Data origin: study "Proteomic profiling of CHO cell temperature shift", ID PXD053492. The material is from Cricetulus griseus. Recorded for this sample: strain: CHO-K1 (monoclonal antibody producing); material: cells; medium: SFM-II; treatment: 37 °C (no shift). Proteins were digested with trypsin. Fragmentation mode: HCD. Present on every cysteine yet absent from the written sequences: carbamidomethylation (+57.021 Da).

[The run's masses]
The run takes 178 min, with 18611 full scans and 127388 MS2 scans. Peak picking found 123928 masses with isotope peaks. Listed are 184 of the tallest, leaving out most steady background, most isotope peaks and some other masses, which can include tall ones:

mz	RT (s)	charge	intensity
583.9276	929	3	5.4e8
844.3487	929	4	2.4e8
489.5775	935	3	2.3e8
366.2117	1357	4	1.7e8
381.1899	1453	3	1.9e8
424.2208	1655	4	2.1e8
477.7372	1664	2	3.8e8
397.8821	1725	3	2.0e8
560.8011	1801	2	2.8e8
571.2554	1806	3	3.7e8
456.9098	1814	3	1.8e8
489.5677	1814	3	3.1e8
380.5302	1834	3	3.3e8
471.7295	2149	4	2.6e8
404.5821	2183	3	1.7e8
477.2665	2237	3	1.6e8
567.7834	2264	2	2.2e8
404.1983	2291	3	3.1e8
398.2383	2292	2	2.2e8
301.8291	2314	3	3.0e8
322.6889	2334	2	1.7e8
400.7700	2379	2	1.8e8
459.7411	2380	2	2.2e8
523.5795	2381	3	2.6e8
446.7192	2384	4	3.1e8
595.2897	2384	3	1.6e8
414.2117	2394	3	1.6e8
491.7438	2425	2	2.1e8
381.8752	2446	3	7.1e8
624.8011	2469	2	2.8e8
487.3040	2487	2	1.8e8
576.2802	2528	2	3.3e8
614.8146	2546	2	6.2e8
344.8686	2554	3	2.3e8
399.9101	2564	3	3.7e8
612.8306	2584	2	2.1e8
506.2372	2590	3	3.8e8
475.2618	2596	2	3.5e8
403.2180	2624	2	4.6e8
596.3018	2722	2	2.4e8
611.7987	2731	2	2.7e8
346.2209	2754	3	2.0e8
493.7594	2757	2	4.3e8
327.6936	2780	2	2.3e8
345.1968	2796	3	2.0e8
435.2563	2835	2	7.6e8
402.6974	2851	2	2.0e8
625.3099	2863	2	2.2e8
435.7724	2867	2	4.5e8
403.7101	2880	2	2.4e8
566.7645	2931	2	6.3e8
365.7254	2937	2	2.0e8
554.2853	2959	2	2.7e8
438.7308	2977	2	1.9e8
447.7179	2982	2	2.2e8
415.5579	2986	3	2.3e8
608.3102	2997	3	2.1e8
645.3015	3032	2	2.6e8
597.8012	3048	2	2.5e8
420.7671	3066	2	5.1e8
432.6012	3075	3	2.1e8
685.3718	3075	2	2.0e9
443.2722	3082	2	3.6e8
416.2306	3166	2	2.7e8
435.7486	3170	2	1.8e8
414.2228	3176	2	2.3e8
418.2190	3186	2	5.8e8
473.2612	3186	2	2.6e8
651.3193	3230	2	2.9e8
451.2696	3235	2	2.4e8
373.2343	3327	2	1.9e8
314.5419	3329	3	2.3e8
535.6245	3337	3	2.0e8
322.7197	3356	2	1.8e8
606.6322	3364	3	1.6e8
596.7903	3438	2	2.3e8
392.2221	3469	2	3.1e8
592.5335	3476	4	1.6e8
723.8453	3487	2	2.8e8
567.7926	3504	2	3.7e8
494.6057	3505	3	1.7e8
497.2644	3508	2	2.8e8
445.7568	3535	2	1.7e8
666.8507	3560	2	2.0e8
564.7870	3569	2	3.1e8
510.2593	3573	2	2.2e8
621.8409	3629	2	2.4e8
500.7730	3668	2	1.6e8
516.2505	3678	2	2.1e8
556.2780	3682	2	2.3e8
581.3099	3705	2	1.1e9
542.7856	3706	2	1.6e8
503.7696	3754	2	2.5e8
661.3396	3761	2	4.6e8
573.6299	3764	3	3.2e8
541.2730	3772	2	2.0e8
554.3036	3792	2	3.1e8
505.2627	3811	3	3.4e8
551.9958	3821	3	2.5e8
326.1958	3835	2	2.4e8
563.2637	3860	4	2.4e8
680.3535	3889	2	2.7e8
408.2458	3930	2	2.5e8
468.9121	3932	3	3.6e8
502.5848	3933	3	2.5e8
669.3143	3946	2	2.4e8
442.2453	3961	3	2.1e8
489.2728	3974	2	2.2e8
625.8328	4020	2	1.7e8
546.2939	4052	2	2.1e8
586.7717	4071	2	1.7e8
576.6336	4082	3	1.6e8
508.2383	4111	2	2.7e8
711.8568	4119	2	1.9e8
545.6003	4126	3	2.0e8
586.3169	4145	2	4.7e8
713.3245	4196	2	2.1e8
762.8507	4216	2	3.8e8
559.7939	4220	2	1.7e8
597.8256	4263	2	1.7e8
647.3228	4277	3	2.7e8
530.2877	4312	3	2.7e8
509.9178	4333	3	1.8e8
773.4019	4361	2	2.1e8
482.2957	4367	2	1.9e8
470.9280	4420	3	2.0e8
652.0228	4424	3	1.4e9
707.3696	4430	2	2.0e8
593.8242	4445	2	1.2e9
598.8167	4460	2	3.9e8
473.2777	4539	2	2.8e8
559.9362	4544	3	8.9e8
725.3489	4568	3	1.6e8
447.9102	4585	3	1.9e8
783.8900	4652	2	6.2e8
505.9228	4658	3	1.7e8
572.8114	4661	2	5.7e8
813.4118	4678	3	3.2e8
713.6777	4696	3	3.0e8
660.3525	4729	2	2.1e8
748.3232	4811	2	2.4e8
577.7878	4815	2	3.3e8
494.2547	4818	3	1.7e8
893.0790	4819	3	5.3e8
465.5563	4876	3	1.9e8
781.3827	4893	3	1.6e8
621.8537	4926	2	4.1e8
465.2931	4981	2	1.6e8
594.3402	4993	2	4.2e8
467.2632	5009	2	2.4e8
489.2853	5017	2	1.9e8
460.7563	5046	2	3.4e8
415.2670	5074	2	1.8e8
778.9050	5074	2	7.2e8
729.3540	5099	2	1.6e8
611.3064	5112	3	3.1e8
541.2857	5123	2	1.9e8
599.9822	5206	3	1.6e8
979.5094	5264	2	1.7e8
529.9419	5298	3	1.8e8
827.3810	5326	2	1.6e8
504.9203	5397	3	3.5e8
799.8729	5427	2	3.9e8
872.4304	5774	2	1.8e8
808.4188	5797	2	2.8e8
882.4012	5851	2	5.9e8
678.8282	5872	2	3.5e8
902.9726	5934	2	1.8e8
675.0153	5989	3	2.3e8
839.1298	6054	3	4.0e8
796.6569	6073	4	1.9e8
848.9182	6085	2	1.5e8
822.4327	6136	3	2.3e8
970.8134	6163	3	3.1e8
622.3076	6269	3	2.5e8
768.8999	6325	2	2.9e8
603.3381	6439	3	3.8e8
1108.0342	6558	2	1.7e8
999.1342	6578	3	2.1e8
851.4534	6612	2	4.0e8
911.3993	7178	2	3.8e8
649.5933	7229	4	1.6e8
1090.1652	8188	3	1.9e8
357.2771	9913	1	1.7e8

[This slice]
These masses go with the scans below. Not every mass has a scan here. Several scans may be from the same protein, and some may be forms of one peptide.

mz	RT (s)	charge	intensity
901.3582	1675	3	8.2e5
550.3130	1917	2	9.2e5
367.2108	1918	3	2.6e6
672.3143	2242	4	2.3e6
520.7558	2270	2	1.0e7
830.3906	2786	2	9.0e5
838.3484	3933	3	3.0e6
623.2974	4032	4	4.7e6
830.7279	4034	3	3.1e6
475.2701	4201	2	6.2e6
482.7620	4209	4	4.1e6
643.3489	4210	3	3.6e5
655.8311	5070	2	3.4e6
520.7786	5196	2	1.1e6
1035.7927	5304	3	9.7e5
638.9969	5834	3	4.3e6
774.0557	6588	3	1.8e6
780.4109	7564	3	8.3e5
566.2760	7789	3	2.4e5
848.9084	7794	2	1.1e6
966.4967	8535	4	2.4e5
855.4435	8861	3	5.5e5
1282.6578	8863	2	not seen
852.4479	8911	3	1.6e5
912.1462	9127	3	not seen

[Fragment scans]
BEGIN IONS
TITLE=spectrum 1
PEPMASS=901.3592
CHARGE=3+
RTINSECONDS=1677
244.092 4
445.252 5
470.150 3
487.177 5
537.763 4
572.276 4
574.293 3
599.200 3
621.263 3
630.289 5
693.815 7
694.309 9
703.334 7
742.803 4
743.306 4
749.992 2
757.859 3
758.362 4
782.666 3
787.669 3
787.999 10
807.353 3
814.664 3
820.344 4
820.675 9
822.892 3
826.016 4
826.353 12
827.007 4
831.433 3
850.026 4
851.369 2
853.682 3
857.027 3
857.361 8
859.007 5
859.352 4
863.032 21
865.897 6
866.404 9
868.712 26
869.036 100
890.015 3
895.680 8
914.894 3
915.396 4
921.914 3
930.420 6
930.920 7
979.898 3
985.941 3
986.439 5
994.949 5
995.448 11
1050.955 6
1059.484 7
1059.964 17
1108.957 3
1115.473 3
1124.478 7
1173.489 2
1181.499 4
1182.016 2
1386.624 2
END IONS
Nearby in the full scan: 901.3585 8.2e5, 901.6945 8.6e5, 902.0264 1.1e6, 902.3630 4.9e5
Candidate: GADNEEEESEKGADS[Phospho]GGEKEEGVNR
Match confidence: 98%
Source protein: Putative UPF0368 protein Cxorf26 like protein (H671_xg20247, A0A061HUS1)
What each peak is:
ion	m/z
y4	445.252
y5	574.293
y6	703.334
y7	831.433
y10(2+)	537.763
y11(2+)	621.263
y14(2+)	742.803
y17(2+)	914.894
b3	244.092
b5	487.177
y11-H3PO4(2+)	572.276
y14-H3PO4	1386.624
y14-H3PO4(2+)	693.815
y15-H3PO4(2+)	757.859
y17-H3PO4(2+)	865.897
y18-H3PO4(2+)	930.420
y19-H3PO4(2+)	994.949
b5-NH3	470.150
b6-NH3	599.200
prec-H3PO4(3+)	868.712
prec-NH3(3+)	895.680
y14(2+) M+1	743.306
y15-H3PO4(2+) M+1	758.362
y17-H3PO4(2+) M+1	866.404
y17(2+) M+1	915.396
y18-H3PO4(2+) M+1	930.920

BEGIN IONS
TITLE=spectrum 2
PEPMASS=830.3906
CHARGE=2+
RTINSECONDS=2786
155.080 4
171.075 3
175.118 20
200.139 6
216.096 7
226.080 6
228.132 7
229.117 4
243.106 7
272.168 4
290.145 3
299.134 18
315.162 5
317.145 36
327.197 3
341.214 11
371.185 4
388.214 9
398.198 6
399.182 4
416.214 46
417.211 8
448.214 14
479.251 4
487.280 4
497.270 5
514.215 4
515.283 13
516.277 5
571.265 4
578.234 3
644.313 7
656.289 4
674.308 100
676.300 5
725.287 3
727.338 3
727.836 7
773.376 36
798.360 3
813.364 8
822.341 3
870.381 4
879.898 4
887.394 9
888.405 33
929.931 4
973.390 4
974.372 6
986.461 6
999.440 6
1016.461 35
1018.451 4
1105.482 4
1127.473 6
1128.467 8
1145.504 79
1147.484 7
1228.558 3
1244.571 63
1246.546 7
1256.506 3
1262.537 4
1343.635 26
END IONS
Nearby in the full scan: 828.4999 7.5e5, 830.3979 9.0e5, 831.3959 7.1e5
Candidate: TSQVVEQDVPEGTDR
Match confidence: 99%
Source protein: Zinc fingers and homeoboxes protein 2 (Zhx2, G3IPD2)
What each peak is:
ion	m/z
y1	175.118
y2	290.145
y4	448.214
y6	674.308
y7	773.376
y8	888.405
y9	1016.461
y10	1145.504
y11	1244.571
y12	1343.635
b3	317.145
b4	416.214
b5	515.283
y9-NH3	999.440
y10-NH3	1128.467
y13-NH3(2+)	727.836
b2-H2O	171.075
b3-H2O	299.134
b4-H2O	398.198
b4-NH3	399.182
b5-H2O	497.270
b8-NH3	870.381
int QV-CO	200.139
int SQ	216.096
int QV	228.132
int VE	229.117

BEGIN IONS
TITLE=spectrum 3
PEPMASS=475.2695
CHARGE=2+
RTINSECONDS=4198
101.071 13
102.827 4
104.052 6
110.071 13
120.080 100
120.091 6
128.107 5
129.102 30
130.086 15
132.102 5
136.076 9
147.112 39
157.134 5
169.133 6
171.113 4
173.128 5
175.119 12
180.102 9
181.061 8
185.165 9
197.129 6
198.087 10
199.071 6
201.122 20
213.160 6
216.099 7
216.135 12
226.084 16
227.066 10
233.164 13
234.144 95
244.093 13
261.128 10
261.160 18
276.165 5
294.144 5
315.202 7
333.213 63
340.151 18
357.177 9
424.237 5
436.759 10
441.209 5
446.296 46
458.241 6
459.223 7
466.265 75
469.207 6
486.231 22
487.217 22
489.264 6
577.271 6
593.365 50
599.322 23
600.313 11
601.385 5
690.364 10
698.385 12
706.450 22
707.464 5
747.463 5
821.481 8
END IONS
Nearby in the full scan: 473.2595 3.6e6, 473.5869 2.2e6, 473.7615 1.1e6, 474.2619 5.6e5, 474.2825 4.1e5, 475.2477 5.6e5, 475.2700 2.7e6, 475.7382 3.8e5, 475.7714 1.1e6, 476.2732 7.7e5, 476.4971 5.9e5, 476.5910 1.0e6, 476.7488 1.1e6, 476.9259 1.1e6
Candidate: QDLFIVSK
Match confidence: 99%
Source protein: aldose reductase (Akr1b1, G3HH30)
What each peak is:
ion	m/z
y1	147.112
y2	234.144
y3	333.213
y4	446.296
y5	593.365
y6	706.450
y7	821.481
b2	244.093
b3	357.177
y1-H2O	129.102
y1-NH3	130.086
y2-H2O	216.135
y3-H2O	315.202
b2-H2O	226.084
b2-NH3	227.066
b3-NH3	340.151
b4-H2O	486.231
b4-NH3	487.217
b5-H2O	599.322
b6-H2O	698.385
a1	101.071
a2	216.099
prec-H2O(2+)	466.265
int IV-CO	185.165
int IV	213.160
int LF-CO	233.164
int LF	261.160
imm. F	120.080

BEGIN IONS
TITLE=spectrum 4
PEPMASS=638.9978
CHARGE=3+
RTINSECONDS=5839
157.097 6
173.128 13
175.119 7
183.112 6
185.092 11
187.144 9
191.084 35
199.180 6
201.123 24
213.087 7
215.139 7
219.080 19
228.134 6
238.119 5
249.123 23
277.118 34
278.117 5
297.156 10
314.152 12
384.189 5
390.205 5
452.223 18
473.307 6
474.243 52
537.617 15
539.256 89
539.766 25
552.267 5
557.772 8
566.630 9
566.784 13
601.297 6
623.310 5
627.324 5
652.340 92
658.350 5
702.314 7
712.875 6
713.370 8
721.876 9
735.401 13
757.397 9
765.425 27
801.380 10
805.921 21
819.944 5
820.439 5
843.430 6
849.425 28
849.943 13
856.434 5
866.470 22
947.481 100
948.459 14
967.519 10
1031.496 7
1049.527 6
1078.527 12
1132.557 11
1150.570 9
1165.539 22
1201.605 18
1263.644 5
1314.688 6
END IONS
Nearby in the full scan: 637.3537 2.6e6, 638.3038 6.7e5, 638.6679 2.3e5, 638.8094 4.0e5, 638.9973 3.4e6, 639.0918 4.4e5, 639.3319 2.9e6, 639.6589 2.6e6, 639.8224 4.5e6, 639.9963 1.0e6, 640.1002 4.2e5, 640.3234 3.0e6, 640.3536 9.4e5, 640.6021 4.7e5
Candidate: FELSKEDVTTLLSYNR
Match confidence: 99%
Source protein: aldose reductase (Akr1b1, G3HH30)
What each peak is:
ion	m/z
y1	175.119
y3	452.223
y4	539.256
y5	652.340
y6	765.425
y7	866.470
y8	967.519
y14(2+)	819.944
b2	277.118
b3	390.205
b8	948.459
b9	1049.527
b10	1150.570
b11	1263.644
b9-H2O	1031.496
b10-H2O	1132.557
b10-H2O(2+)	566.784
a2	249.123
y14(2+) M+1	820.439

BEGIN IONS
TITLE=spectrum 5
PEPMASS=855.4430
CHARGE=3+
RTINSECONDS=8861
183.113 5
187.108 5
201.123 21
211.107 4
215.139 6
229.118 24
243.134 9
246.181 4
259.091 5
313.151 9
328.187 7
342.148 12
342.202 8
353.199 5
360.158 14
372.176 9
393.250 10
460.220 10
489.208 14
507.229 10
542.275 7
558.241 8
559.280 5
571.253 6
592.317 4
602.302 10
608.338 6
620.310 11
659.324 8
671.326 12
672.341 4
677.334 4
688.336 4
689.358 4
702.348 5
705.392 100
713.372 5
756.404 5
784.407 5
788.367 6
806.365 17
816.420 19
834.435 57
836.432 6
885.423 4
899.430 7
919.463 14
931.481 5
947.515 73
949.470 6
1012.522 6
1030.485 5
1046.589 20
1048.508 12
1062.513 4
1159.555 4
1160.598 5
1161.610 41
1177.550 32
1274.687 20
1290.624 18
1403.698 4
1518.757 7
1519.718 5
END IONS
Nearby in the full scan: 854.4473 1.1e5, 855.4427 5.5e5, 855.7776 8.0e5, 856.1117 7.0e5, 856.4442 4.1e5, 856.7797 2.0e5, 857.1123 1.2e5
Candidate: EVMFLGELEEILDVIEPSQFVK
Match confidence: 99%
Source protein: Serine/threonine-protein phosphatase 2A 56 kDa regulatory subunit (Ppp2r5e, G3H4Y5)
What each peak is:
ion	m/z
y2	246.181
y3	393.250
y5	608.338
y6	705.392
y6(2+)	353.199
y7	834.435
y8	947.515
y9	1046.589
y10	1161.610
y11	1274.687
b2	229.118
b3	360.158
b4	507.229
b5	620.310
b6	677.334
b7	806.365
b8	919.463
b9	1048.508
b10	1177.550
b11	1290.624
b12	1403.698
b13	1518.757
y7-H2O	816.420
b2-H2O	211.107
b3-H2O	342.148
b4-H2O	489.208
b5-H2O	602.302
b6-H2O	659.324
b7-H2O	788.367
b9-H2O	1030.485
a2	201.123
a5	592.317
int EL-CO	215.139
int EL	243.134
int EE	259.091
int PSQ	313.151
int LDV	328.187
int ILD	342.202
int ELE	372.176
int PSQF	460.220

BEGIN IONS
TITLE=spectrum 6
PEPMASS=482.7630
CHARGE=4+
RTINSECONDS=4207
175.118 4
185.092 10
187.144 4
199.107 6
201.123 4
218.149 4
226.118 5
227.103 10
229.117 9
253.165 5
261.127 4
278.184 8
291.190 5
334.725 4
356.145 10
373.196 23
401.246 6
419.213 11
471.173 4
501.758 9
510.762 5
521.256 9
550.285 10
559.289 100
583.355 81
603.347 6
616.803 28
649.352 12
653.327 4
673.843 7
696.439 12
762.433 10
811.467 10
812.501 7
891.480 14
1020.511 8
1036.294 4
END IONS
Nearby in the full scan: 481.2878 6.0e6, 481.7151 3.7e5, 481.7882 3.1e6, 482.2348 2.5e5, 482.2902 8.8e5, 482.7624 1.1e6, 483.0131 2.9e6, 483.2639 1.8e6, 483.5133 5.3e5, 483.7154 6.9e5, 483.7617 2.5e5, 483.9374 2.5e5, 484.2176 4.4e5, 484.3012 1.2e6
Candidate: LRVDVLDPEELKSESAK
Match confidence: 99%
Source protein: Putative UPF0368 protein Cxorf26 like protein (H671_xg20247, A0A061HUS1)
What each peak is:
ion	m/z
y2	218.149
y5	521.256
y6	649.352
y7	762.433
y8	891.480
y9	1020.511
y9(2+)	510.762
y10(2+)	559.289
y10(3+)	373.196
y11(2+)	616.803
b5	583.355
b6	696.439
b7	811.467
y2-NH3	201.123
y9-H2O(2+)	501.758
y10-H2O(2+)	550.285
b2-NH3	253.165
int PE-CO	199.107
int PE	227.103
int LD	229.117
int PEE	356.145
int DPEE	471.173

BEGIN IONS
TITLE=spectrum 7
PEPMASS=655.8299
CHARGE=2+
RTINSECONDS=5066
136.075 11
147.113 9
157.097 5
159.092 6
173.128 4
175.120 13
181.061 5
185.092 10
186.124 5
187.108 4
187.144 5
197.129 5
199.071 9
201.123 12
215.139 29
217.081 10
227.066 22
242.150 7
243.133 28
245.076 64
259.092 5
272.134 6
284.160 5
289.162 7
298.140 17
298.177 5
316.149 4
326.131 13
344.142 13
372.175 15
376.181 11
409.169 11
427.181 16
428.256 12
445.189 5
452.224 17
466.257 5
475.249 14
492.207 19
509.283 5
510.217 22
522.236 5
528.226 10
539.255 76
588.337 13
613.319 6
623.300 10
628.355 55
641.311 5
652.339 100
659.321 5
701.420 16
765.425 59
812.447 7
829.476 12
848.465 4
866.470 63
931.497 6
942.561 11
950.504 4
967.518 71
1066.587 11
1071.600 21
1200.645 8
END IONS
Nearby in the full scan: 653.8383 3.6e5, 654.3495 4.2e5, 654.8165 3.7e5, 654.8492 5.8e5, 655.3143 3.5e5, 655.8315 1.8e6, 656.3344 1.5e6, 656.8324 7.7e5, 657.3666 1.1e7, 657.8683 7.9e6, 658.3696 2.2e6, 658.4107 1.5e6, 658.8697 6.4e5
Compared with scan 4, this peptide measures about 604.33 Da lighter. Shared peaks include scan 4's y1, y3, y4, y5, y6, y7 and y8. Moved by the same mass: that scan's b8 to 344.142 (b3 here), b11 to 659.321 (b6 here).
Candidate: EDVTTLLSYNR
Match confidence: 99%
Source protein: aldose reductase (Akr1b1, G3HH30)
What each peak is:
ion	m/z
y1	175.120
y2	289.162
y3	452.224
y4	539.255
y5	652.339
y6	765.425
y7	866.470
y8	967.518
y9	1066.587
b2	245.076
b3	344.142
b4	445.189
b6	659.321
y2-NH3	272.134
y7-H2O	848.465
b2-H2O	227.066
b3-H2O	326.131
b4-H2O	427.181
b5-H2O	528.226
b6-H2O	641.311
a2	217.081
a3	316.149
int VT-CO	173.128
int TL-CO	187.144
int TL-H2O	197.129
int VT	201.123
int TL	215.139
imm. Y	136.075

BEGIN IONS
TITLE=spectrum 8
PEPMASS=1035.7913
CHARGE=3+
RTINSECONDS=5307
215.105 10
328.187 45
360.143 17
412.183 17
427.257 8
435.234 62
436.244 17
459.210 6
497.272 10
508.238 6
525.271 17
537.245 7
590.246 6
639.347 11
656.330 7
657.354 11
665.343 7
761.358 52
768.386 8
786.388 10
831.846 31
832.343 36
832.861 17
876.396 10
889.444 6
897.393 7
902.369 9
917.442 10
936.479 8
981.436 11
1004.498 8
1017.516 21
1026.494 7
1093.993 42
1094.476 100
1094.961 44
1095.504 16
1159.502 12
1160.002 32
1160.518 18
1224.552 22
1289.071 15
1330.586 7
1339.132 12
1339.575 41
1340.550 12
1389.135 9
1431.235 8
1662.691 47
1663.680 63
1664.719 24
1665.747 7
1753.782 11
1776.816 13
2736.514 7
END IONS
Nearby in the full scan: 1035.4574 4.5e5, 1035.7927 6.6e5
Candidate: VDIVTEEMPEN[Deamidated]ALPSDEDDKDPNDPYR as its M+1 isotope
Match confidence: 85%
Source protein: AP-3 complex subunit delta-1 (Ap3d1, G3HFA8)
What each peak is:
ion	m/z
y3	435.234
y6	761.358
y7	876.396
y8	1004.498
y14	1662.691
y14(2+)	831.846
y17(2+)	981.436
y19(2+)	1094.476
y20(2+)	1160.002
y23(2+)	1339.575
b2	215.105
b3	328.187
b4	427.257
b6	657.354
b7	786.388
b8	917.442
y23-H2O(2+)	1330.586
b6-H2O	639.347
b7-H2O	768.386
a8	889.444
int TEE	360.143
int VTEE	459.210
y14(2+) M+1	832.343

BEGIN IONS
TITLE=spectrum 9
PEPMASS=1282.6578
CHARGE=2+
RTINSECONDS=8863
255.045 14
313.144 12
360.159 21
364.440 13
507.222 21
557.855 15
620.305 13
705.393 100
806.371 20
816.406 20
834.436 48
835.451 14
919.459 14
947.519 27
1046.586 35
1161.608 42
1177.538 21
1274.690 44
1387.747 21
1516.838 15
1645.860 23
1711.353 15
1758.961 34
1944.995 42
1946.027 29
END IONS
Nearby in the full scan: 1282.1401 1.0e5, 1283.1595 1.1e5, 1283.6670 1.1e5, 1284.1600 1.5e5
The same neutral mass as scan 5, in a different charge state and at about the same time. The peaks in common include scan 5's b8, b10, y6, y7, y8, y9, y10 and y11.
Candidate: EVMFLGELEEILDVIEPSQFVK
Match confidence: 99%
Source protein: Serine/threonine-protein phosphatase 2A 56 kDa regulatory subunit (Ppp2r5e, G3H4Y5)
What each peak is:
ion	m/z
y6	705.393
y7	834.436
y8	947.519
y9	1046.586
y10	1161.608
y11	1274.690
y13	1516.838
y14	1645.860
y15	1758.961
y17	1944.995
b3	360.159
b4	507.222
b5	620.305
b7	806.371
b8	919.459
b10	1177.538

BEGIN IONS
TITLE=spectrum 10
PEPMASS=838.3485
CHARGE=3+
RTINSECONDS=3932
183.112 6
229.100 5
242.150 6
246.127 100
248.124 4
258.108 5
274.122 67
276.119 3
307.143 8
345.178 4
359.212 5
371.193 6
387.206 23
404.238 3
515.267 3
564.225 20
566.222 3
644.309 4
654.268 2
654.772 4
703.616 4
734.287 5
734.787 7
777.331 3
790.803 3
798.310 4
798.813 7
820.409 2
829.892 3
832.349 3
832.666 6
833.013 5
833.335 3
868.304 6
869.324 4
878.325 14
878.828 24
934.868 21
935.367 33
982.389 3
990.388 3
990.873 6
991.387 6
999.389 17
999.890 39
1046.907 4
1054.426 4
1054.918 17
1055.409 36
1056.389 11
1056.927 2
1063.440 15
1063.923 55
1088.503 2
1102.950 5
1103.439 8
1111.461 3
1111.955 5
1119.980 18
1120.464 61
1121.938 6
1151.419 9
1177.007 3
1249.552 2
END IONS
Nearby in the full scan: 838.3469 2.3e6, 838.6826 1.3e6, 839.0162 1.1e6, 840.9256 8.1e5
Candidate: CLIQELCQCRPGEGSCPCCK as its M+1 isotope
Match confidence: 98%
Source protein: Twisted gastrulation BMP signaling modulator 1 (Twsg1, G3HZ28)
What each peak is:
ion	m/z
y2	307.143
y4	564.225
y7	868.304
y10	1151.419
y11(2+)	654.268
y12(2+)	734.287
y13(2+)	798.310
y14(2+)	878.325
y15(2+)	934.868
y16(2+)	999.389
b2	274.122
b3	387.206
b4	515.267
b5	644.309
b18(2+)	1103.439
y14-H2O(2+)	869.324
y16-H2O(2+)	990.388
y16-NH3(2+)	990.873
y17-H2O(2+)	1054.426
y17-NH3(2+)	1054.918
y18-NH3(2+)	1111.461
a2	246.127
a3	359.212
prec-NH3(3+)	832.349
int IQ	242.150
int QE	258.108
int IQE	371.193
y11(2+) M+1	654.772
y12(2+) M+1	734.787
y13(2+) M+1	798.813
y14(2+) M+1	878.828
y15(2+) M+1	935.367
y16(2+) M+1	999.890
y18-NH3(2+) M+1	1111.955

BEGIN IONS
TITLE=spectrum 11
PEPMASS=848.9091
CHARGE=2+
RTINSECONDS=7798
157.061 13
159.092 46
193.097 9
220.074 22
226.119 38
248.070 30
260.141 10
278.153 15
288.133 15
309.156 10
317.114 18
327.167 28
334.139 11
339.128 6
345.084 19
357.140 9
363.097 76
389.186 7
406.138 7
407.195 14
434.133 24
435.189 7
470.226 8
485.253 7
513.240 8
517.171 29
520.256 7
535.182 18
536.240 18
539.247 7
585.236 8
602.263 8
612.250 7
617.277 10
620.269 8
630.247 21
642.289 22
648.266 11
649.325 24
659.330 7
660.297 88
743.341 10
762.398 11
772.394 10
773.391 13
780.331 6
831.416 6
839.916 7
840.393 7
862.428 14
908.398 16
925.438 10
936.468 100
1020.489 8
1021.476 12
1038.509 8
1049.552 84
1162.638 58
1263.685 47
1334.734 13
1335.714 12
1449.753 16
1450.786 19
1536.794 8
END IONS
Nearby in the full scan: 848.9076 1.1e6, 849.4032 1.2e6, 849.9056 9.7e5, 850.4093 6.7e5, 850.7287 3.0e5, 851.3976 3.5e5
Candidate: CSDATLLSSLLEEMK
Match confidence: 99%
Source protein: AP-3 complex subunit delta-1 (Ap3d1, G3HFA8)
What each peak is:
ion	m/z
y2	278.153
y3	407.195
y4	536.240
y5	649.325
y6	762.398
y8	936.468
y9	1049.552
y10	1162.638
y11	1263.685
y12	1334.734
y13	1449.753
y14	1536.794
b2	248.070
b3	363.097
b4	434.133
b5	535.182
b6	648.266
y2-H2O	260.141
y3-H2O	389.186
y7-H2O	831.416
b3-H2O	345.084
b5-H2O	517.171
b6-H2O	630.247
b7-H2O	743.341
a2	220.074
a4	406.138
a6	620.269
prec-H2O(2+)	839.916
prec-NH3(2+)	840.393

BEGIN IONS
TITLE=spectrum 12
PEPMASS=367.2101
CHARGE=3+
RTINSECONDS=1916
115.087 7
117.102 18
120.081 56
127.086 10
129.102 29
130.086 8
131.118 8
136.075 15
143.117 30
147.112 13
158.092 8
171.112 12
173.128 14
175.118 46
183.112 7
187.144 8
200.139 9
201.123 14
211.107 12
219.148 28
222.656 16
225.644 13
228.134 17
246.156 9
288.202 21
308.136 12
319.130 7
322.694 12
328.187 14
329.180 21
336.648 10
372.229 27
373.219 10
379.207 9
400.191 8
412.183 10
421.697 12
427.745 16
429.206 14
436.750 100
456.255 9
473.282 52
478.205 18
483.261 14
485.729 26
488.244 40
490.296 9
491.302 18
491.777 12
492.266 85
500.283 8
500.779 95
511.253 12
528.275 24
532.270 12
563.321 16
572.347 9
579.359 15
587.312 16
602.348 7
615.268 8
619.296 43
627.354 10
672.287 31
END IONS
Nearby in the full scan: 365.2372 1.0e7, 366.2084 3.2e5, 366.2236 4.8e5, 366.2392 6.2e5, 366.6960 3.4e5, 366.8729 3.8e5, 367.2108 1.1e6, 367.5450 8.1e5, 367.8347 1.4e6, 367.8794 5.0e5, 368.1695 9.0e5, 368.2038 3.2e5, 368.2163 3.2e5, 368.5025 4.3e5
Candidate: KADNVVNIAR
Match confidence: 99%
Source protein: Nuclear pore complex protein Nup205 (I79_007312, G3HA69)
What each peak is:
ion	m/z
y1	175.118
y2	246.156
y4	473.282
y5	572.347
b2	200.139
b4	429.206
b5	528.275
b6	627.354
b8(2+)	427.745
y1-NH3	158.092
y4-NH3	456.255
b2-NH3	183.112
b4-NH3	412.183
b5-NH3	511.253
a5	500.283

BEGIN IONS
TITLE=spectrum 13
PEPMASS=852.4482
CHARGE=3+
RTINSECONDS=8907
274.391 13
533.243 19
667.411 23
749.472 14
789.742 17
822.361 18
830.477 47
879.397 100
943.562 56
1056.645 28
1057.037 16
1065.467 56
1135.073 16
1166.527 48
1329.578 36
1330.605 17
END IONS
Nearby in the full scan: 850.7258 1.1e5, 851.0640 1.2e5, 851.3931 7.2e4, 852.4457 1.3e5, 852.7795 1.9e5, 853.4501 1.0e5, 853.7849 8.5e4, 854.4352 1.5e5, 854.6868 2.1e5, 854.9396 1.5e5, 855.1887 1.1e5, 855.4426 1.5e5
Candidate: VAPPFVLLYLIYTWGNQEFER
Match confidence: 90%
Source protein: Cytochrome b-c1 complex subunit 8 (LOC100763175, A0A3L7GN27)
What each peak is:
ion	m/z
y6	822.361
y7	879.397
y8	1065.467
y8(2+)	533.243
y9	1166.527
y10	1329.578
int PPFVLL	667.411

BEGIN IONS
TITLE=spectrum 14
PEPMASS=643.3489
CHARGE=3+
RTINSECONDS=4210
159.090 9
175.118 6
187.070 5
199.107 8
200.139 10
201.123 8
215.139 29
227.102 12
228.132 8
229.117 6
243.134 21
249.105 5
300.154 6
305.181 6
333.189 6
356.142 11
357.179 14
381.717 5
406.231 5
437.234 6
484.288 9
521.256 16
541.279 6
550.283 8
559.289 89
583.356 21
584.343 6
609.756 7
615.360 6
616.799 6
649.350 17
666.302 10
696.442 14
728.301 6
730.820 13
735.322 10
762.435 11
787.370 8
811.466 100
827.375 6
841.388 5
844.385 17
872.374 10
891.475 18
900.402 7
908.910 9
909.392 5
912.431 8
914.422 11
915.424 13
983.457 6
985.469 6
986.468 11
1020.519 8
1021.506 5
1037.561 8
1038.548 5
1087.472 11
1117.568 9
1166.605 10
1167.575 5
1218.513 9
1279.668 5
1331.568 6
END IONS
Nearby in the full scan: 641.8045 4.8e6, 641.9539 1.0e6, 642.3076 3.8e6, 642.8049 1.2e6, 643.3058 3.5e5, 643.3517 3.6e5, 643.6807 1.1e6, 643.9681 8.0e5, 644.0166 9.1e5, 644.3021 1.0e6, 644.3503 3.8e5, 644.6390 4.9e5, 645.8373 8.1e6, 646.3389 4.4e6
Same neutral mass as scan 6, in a different charge state and at about the same time. Shared peaks include scan 6's b7, y5, y6, y7, y8, y9, y10(2+) and y11(2+).
Candidate: LRVDVLDPEELKSESAK
Match confidence: 99%
Source protein: Putative UPF0368 protein Cxorf26 like protein (H671_xg20247, A0A061HUS1)
What each peak is:
ion	m/z
y3	305.181
y5	521.256
y6	649.350
y7	762.435
y7(2+)	381.717
y8	891.475
y9	1020.519
y10	1117.568
y10(2+)	559.289
y11(2+)	616.799
b4	484.288
b5	583.356
b6	696.442
b7	811.466
b9	1037.561
b10	1166.605
y2-H2O	200.139
y2-NH3	201.123
y8-H2O(2+)	437.234
y10-H2O(2+)	550.283
int PE-CO	199.107
int PE	227.102
int LD	229.117
int PEE	356.142
Apparently also in the isolation window: IENLELMSQHGCNAWK [z=3] - b2 243.134, y2 333.189, b3 357.179, y6 735.322, y9 1087.472, y10 1218.513

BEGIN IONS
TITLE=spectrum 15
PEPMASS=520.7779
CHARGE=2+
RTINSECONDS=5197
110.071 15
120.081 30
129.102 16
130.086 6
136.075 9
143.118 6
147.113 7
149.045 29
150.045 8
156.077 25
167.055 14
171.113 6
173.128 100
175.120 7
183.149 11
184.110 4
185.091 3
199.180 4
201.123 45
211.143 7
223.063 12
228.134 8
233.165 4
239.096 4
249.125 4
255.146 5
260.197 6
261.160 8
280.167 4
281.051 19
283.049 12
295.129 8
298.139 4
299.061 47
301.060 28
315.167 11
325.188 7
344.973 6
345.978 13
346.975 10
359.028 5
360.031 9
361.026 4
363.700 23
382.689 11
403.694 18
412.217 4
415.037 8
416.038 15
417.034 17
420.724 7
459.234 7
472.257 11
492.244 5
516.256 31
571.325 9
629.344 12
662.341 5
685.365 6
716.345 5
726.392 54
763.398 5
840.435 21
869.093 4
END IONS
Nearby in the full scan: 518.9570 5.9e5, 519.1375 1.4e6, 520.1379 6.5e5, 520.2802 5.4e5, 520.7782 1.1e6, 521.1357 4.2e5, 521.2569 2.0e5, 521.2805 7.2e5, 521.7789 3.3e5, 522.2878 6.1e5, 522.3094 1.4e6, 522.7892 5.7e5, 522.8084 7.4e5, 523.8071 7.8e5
Candidate: unknown

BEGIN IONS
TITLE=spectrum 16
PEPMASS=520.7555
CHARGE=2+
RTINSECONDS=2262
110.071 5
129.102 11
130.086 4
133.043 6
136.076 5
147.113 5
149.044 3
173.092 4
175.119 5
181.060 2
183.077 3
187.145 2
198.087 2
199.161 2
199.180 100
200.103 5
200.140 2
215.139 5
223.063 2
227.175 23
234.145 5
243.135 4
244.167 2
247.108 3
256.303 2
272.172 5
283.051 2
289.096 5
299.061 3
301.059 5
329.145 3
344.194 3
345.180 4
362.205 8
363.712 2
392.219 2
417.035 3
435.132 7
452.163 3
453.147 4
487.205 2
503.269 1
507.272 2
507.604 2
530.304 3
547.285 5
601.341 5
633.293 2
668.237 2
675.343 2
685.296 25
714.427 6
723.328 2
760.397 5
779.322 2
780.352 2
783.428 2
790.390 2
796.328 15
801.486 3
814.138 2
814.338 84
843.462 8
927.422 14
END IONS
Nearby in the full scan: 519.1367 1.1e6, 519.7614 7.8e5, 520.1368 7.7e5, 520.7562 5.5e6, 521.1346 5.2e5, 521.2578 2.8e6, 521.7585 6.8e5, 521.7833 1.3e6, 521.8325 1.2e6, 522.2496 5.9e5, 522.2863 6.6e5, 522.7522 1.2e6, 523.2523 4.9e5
Candidate: LIEYCQSK
Match confidence: 99%
Source protein: aldose reductase (Akr1b1, G3HH30)
What each peak is:
ion	m/z
y1	147.113
y2	234.145
y3	362.205
y5	685.296
y6	814.338
y7	927.422
b2	227.175
y1-H2O	129.102
y1-NH3	130.086
y3-H2O	344.194
y3-NH3	345.180
y6-H2O	796.328
a2	199.180
int IE-CO	215.139
int IE	243.135
int CQ	289.096
imm. C(cam)	133.043
imm. Y	136.076

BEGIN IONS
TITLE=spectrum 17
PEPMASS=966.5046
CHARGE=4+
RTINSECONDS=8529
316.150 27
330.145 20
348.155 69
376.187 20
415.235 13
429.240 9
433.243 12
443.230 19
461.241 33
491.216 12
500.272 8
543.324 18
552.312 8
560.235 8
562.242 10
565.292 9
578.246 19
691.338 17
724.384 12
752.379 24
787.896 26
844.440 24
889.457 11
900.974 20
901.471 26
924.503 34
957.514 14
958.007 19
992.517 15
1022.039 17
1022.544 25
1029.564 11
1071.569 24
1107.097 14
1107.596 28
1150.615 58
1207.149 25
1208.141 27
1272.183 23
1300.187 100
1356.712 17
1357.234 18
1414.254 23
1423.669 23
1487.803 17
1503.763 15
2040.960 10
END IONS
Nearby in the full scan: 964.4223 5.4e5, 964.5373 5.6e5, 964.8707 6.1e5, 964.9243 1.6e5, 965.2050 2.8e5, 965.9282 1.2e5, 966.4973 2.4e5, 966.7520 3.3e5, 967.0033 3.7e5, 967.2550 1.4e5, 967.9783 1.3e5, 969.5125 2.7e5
Candidate: EAFIISDLFDIGELSAVELLLAGEHQQPHFPGLTR
Match confidence: 99%
Source protein: Nuclear pore complex protein Nup205 (I79_007312, G3HA69)
What each peak is:
ion	m/z
y5	543.324
y8	924.503
y13	1503.763
y13(2+)	752.379
y14(2+)	787.896
y15(2+)	844.440
y16(2+)	900.974
y17(2+)	957.514
y18(2+)	1022.039
y19(2+)	1071.569
y20(2+)	1107.097
y21(2+)	1150.615
y22(2+)	1207.149
y24(2+)	1300.187
y25(2+)	1356.712
y26(2+)	1414.254
y27(2+)	1487.803
b3	348.155
b4	461.241
b8	889.457
y4-NH3	429.240
b3-H2O	330.145
b4-H2O	443.230
a4	433.243
int ISD	316.150
int DLF	376.187
int FPGL	415.235
int DLFD	491.216
y16(2+) M+1	901.471
y17(2+) M+1	958.007
y18(2+) M+1	1022.544
y20(2+) M+1	1107.596

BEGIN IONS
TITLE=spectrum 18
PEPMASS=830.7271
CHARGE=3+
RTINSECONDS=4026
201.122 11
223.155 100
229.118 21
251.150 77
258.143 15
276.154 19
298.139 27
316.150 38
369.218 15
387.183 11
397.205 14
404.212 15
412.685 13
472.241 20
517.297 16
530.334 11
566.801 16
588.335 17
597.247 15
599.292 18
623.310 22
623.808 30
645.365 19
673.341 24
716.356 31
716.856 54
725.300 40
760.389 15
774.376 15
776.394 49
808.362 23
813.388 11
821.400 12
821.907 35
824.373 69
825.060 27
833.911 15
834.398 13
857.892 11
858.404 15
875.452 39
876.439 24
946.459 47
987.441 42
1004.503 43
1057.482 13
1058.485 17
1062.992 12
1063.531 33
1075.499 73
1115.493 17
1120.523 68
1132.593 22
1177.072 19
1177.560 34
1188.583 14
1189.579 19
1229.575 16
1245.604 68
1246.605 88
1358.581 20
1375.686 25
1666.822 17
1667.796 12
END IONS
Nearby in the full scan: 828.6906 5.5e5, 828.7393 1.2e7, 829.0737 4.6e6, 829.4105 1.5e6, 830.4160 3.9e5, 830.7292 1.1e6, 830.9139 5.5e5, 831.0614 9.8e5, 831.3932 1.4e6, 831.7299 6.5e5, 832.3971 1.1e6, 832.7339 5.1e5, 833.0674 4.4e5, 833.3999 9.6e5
Candidate: HIDCAQVYQNEKEVGMALQEK
Match confidence: 99%
Source protein: aldose reductase (Akr1b1, G3HH30)
What each peak is:
ion	m/z
y2	276.154
y3	404.212
y4	517.297
y5	588.335
y7	776.394
y8	875.452
y9	1004.503
y10	1132.593
y10(2+)	566.801
y12	1375.686
y14	1666.822
y14(2+)	833.911
y18(2+)	1062.992
y19(2+)	1120.523
y20(2+)	1177.072
b2	251.150
b5	597.247
b6	725.300
b7	824.373
b7(2+)	412.685
b8	987.441
b9	1115.493
b11	1358.581
b13(2+)	808.362
b14(2+)	857.892
y2-H2O	258.143
y3-NH3	387.183
a2	223.155
prec-NH3(3+)	825.060
int ID-CO	201.122
int ID	229.118

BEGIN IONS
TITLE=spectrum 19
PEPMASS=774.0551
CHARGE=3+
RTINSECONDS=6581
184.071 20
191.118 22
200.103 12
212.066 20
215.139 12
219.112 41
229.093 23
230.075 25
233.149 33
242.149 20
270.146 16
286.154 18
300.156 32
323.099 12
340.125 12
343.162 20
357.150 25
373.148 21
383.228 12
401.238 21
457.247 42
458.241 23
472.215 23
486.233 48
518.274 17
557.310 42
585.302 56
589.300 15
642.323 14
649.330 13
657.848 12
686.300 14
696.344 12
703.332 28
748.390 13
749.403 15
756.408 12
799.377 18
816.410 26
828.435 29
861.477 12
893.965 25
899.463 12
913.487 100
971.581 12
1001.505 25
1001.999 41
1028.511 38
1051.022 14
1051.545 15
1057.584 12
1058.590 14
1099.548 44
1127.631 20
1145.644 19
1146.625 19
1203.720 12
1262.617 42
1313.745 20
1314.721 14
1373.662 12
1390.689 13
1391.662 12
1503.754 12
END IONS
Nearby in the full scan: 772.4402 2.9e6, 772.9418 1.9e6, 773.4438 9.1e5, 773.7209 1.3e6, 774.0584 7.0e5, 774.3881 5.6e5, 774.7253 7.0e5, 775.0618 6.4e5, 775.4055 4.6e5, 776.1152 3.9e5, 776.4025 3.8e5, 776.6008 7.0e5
Candidate: NNQFQALLQYADPLNAHYAK as its M+1 isotope
Match confidence: 90%
What each peak is:
ion	m/z
y4	518.274
y5	589.300
y8	913.487
y8(2+)	457.247
y9	1028.511
y10	1099.548
y11	1262.617
y12	1390.689
y13	1503.754
b2	229.093
b3	357.150
b7	816.410
y12-NH3	1373.662
y16-H2O(2+)	899.463
b2-NH3	212.066
b3-NH3	340.125
b6-NH3	686.300
b7-NH3	799.377
int PLNAHY	696.344

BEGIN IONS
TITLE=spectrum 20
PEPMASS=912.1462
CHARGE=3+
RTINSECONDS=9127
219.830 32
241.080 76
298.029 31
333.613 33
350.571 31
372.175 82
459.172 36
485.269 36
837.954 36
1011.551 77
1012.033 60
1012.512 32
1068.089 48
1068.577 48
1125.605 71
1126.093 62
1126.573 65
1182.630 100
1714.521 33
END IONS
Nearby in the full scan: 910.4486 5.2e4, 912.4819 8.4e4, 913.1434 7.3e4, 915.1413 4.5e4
Candidate: LPSDWLSLDKSVFQLVAQTM[Oxidation]GARR
Match confidence: 35%
What each peak is:
ion	m/z
y18(2+)	1012.033
y19(2+)	1068.577

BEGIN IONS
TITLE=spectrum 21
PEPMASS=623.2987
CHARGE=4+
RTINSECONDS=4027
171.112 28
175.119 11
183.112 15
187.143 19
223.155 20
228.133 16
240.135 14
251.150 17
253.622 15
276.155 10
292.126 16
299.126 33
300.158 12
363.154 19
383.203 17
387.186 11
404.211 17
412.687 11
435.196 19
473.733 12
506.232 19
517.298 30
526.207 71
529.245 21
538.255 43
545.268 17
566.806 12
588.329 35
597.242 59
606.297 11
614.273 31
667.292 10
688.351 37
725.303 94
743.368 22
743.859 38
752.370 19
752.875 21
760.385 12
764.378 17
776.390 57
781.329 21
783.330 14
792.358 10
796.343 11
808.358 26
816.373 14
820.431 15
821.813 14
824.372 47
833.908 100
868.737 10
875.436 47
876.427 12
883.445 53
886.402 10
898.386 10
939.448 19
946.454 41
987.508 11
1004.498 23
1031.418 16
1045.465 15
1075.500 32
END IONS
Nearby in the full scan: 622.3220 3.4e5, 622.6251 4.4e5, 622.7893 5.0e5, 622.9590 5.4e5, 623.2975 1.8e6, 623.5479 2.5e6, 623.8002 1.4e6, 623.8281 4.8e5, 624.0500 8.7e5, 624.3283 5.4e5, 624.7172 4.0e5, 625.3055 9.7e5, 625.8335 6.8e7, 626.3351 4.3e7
The same neutral mass as scan 18, in a different charge state and at about the same time. Shared peaks include that scan's y2, y3, y4, y5, y7, y9, y10(2+) and y14(2+).
Candidate: HIDCAQVYQNEKEVGMALQEK
Match confidence: 99%
Source protein: aldose reductase (Akr1b1, G3HH30)
What each peak is:
ion	m/z
y2	276.155
y3	404.211
y4	517.298
y5	588.329
y7	776.390
y9	1004.498
y10(2+)	566.806
y12(2+)	688.351
y13(2+)	752.370
y14(2+)	833.908
y15(2+)	883.445
b2	251.150
b4	526.207
b5	597.242
b5(2+)	299.126
b6	725.303
b6(2+)	363.154
b7	824.372
b7(2+)	412.687
b13(2+)	808.358
b15(2+)	886.402
y3-NH3	387.186
y13-H2O(2+)	743.368
y13-NH3(2+)	743.859
a2	223.155
int QV	228.133
int YQ	292.126
y13(2+) M+1	752.875

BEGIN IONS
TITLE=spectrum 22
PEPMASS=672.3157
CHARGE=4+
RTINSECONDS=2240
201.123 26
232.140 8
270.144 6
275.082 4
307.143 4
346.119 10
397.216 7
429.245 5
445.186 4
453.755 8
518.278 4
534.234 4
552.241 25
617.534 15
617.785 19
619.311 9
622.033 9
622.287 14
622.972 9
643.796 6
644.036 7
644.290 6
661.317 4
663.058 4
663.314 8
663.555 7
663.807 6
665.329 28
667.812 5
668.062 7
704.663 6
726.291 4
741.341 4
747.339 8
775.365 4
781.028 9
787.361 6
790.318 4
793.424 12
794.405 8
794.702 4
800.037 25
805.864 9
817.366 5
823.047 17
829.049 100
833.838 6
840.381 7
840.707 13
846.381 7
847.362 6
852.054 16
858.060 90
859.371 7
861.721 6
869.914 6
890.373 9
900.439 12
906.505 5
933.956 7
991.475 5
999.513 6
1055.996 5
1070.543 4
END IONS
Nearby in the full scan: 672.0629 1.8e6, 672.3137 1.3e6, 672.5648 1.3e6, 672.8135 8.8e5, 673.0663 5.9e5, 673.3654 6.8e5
Candidate: GEN[Deamidated]SVSVDGKCSDATLLSSLLEEM[Oxidation]K
Match confidence: 25%
Lower-ranked matches: GENSVSVDGKCSDATLLSSLLEEM[Oxidation]K as its M+1 isotope (prob. 10%)
The extra dalton could be deamidation or an isotope peak.
Source protein: AP-3 complex subunit delta-1 (Ap3d1, G3HFA8), if the peptide is right
What each peak is under the best match:
ion	m/z
y4	552.241
y5	665.329
b17-NH3(2+)	859.371
prec-H2O(4+)	667.812
prec-NH3(4+)	668.062

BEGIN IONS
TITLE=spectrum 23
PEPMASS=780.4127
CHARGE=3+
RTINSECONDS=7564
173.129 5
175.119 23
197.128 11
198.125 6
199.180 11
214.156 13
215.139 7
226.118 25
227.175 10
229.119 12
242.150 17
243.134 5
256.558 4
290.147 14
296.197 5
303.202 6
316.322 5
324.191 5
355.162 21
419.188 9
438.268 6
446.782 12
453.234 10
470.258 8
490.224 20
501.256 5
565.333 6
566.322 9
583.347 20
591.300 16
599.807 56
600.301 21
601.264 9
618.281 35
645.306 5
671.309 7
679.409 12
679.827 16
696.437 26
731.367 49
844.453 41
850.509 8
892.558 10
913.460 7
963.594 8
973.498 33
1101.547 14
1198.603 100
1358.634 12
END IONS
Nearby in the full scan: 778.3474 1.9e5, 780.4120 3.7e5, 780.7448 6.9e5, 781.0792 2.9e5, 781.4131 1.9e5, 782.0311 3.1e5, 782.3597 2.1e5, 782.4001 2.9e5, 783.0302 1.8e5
Candidate: QLVEIILTACPQELIQAEDR
Match confidence: 99%
Source protein: Nuclear pore complex protein Nup205 (I79_007312, G3HA69)
What each peak is:
ion	m/z
y1	175.119
y2	290.147
y3	419.188
y4	490.224
y5	618.281
y6	731.367
y7	844.453
y8	973.498
y9	1101.547
y10	1198.603
y10(2+)	599.807
y11	1358.634
y11(2+)	679.827
b2	242.150
b4	470.258
b5	583.347
b6	696.437
y5-NH3	601.264
y10-NH3(2+)	591.300
y11-NH3(2+)	671.309
b3-NH3	324.191
b4-NH3	453.234
b5-H2O	565.333
b5-NH3	566.322
b6-NH3	679.409
b8-H2O	892.558
b9-H2O	963.594
a2	214.156
int LT-H2O	197.128
int PQ-CO	198.125
int II-CO	199.180
int LT	215.139
int PQ	226.118
int II	227.175
int VE	229.119
int EI	243.134
int PQE	355.162

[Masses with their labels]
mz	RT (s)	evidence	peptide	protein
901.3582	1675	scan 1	GADNEEEESEKGADS[Phospho]GGEKEEGVNR	Putative UPF0368 protein Cxorf26 like protein (A0A061HUS1)
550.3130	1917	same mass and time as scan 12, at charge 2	KADNVVNIAR	Nuclear pore complex protein Nup205 (G3HA69)
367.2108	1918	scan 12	KADNVVNIAR	Nuclear pore complex protein Nup205 (G3HA69)
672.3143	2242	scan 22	GEN[Deamidated]SVSVDGKCSDATLLSSLLEEM[Oxidation]K (only a guess)	Ap3d1, if the peptide is right
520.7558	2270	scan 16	LIEYCQSK	Akr1b1
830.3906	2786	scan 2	TSQVVEQDVPEGTDR	Zhx2
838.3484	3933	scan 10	CLIQELCQCRPGEGSCPCCK as its M+1 isotope	Twsg1
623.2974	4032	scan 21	HIDCAQVYQNEKEVGMALQEK	Akr1b1
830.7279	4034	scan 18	HIDCAQVYQNEKEVGMALQEK	Akr1b1
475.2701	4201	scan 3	QDLFIVSK	Akr1b1
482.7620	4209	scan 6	LRVDVLDPEELKSESAK	Putative UPF0368 protein Cxorf26 like protein (A0A061HUS1)
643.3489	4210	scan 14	LRVDVLDPEELKSESAK	Putative UPF0368 protein Cxorf26 like protein (A0A061HUS1)
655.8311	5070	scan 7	EDVTTLLSYNR	Akr1b1
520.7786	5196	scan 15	unknown	-
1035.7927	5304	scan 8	VDIVTEEMPEN[Deamidated]ALPSDEDDKDPNDPYR as its M+1 isotope	Ap3d1
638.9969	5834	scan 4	FELSKEDVTTLLSYNR	Akr1b1
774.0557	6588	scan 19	NNQFQALLQYADPLNAHYAK as its M+1 isotope	-
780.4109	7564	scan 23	QLVEIILTACPQELIQAEDR	Nuclear pore complex protein Nup205 (G3HA69)
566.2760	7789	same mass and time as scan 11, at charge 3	CSDATLLSSLLEEMK	Ap3d1
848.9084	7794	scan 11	CSDATLLSSLLEEMK	Ap3d1
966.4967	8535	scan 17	EAFIISDLFDIGELSAVELLLAGEHQQPHFPGLTR	Nuclear pore complex protein Nup205 (G3HA69)
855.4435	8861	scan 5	EVMFLGELEEILDVIEPSQFVK	Ppp2r5e
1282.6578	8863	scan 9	EVMFLGELEEILDVIEPSQFVK	Ppp2r5e
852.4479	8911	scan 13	VAPPFVLLYLIYTWGNQEFER	Cytochrome b-c1 complex subunit 8 (A0A3L7GN27)
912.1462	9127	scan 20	LPSDWLSLDKSVFQLVAQTM[Oxidation]GARR (only a guess)	-

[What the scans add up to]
- Scans 1, 6 and 14: 2 peptides of Putative UPF0368 protein Cxorf26 like protein (H671_xg20247, A0A061HUS1). These scans cover residues 82-98 and 170-194 of its 210 residues.
- Scans 3, 4, 7, 16, 18 and 21: 5 peptides of aldose reductase (Akr1b1, G3HH30). These scans cover residues 42-62, 71-78, 196-203 and 279-294 of its 316 residues.
- Scans 8 and 11: 2 peptides of AP-3 complex subunit delta-1 (Ap3d1, G3HFA8). These scans cover residues 770-796 and 1179-1193 of its 1199 residues. Scan 22 may belong here too.
- Scans 12, 17 and 23: 3 peptides of Nuclear pore complex protein Nup205 (I79_007312, G3HA69). These scans cover residues 53-87, 852-861 and 1248-1267 of its 1972 residues.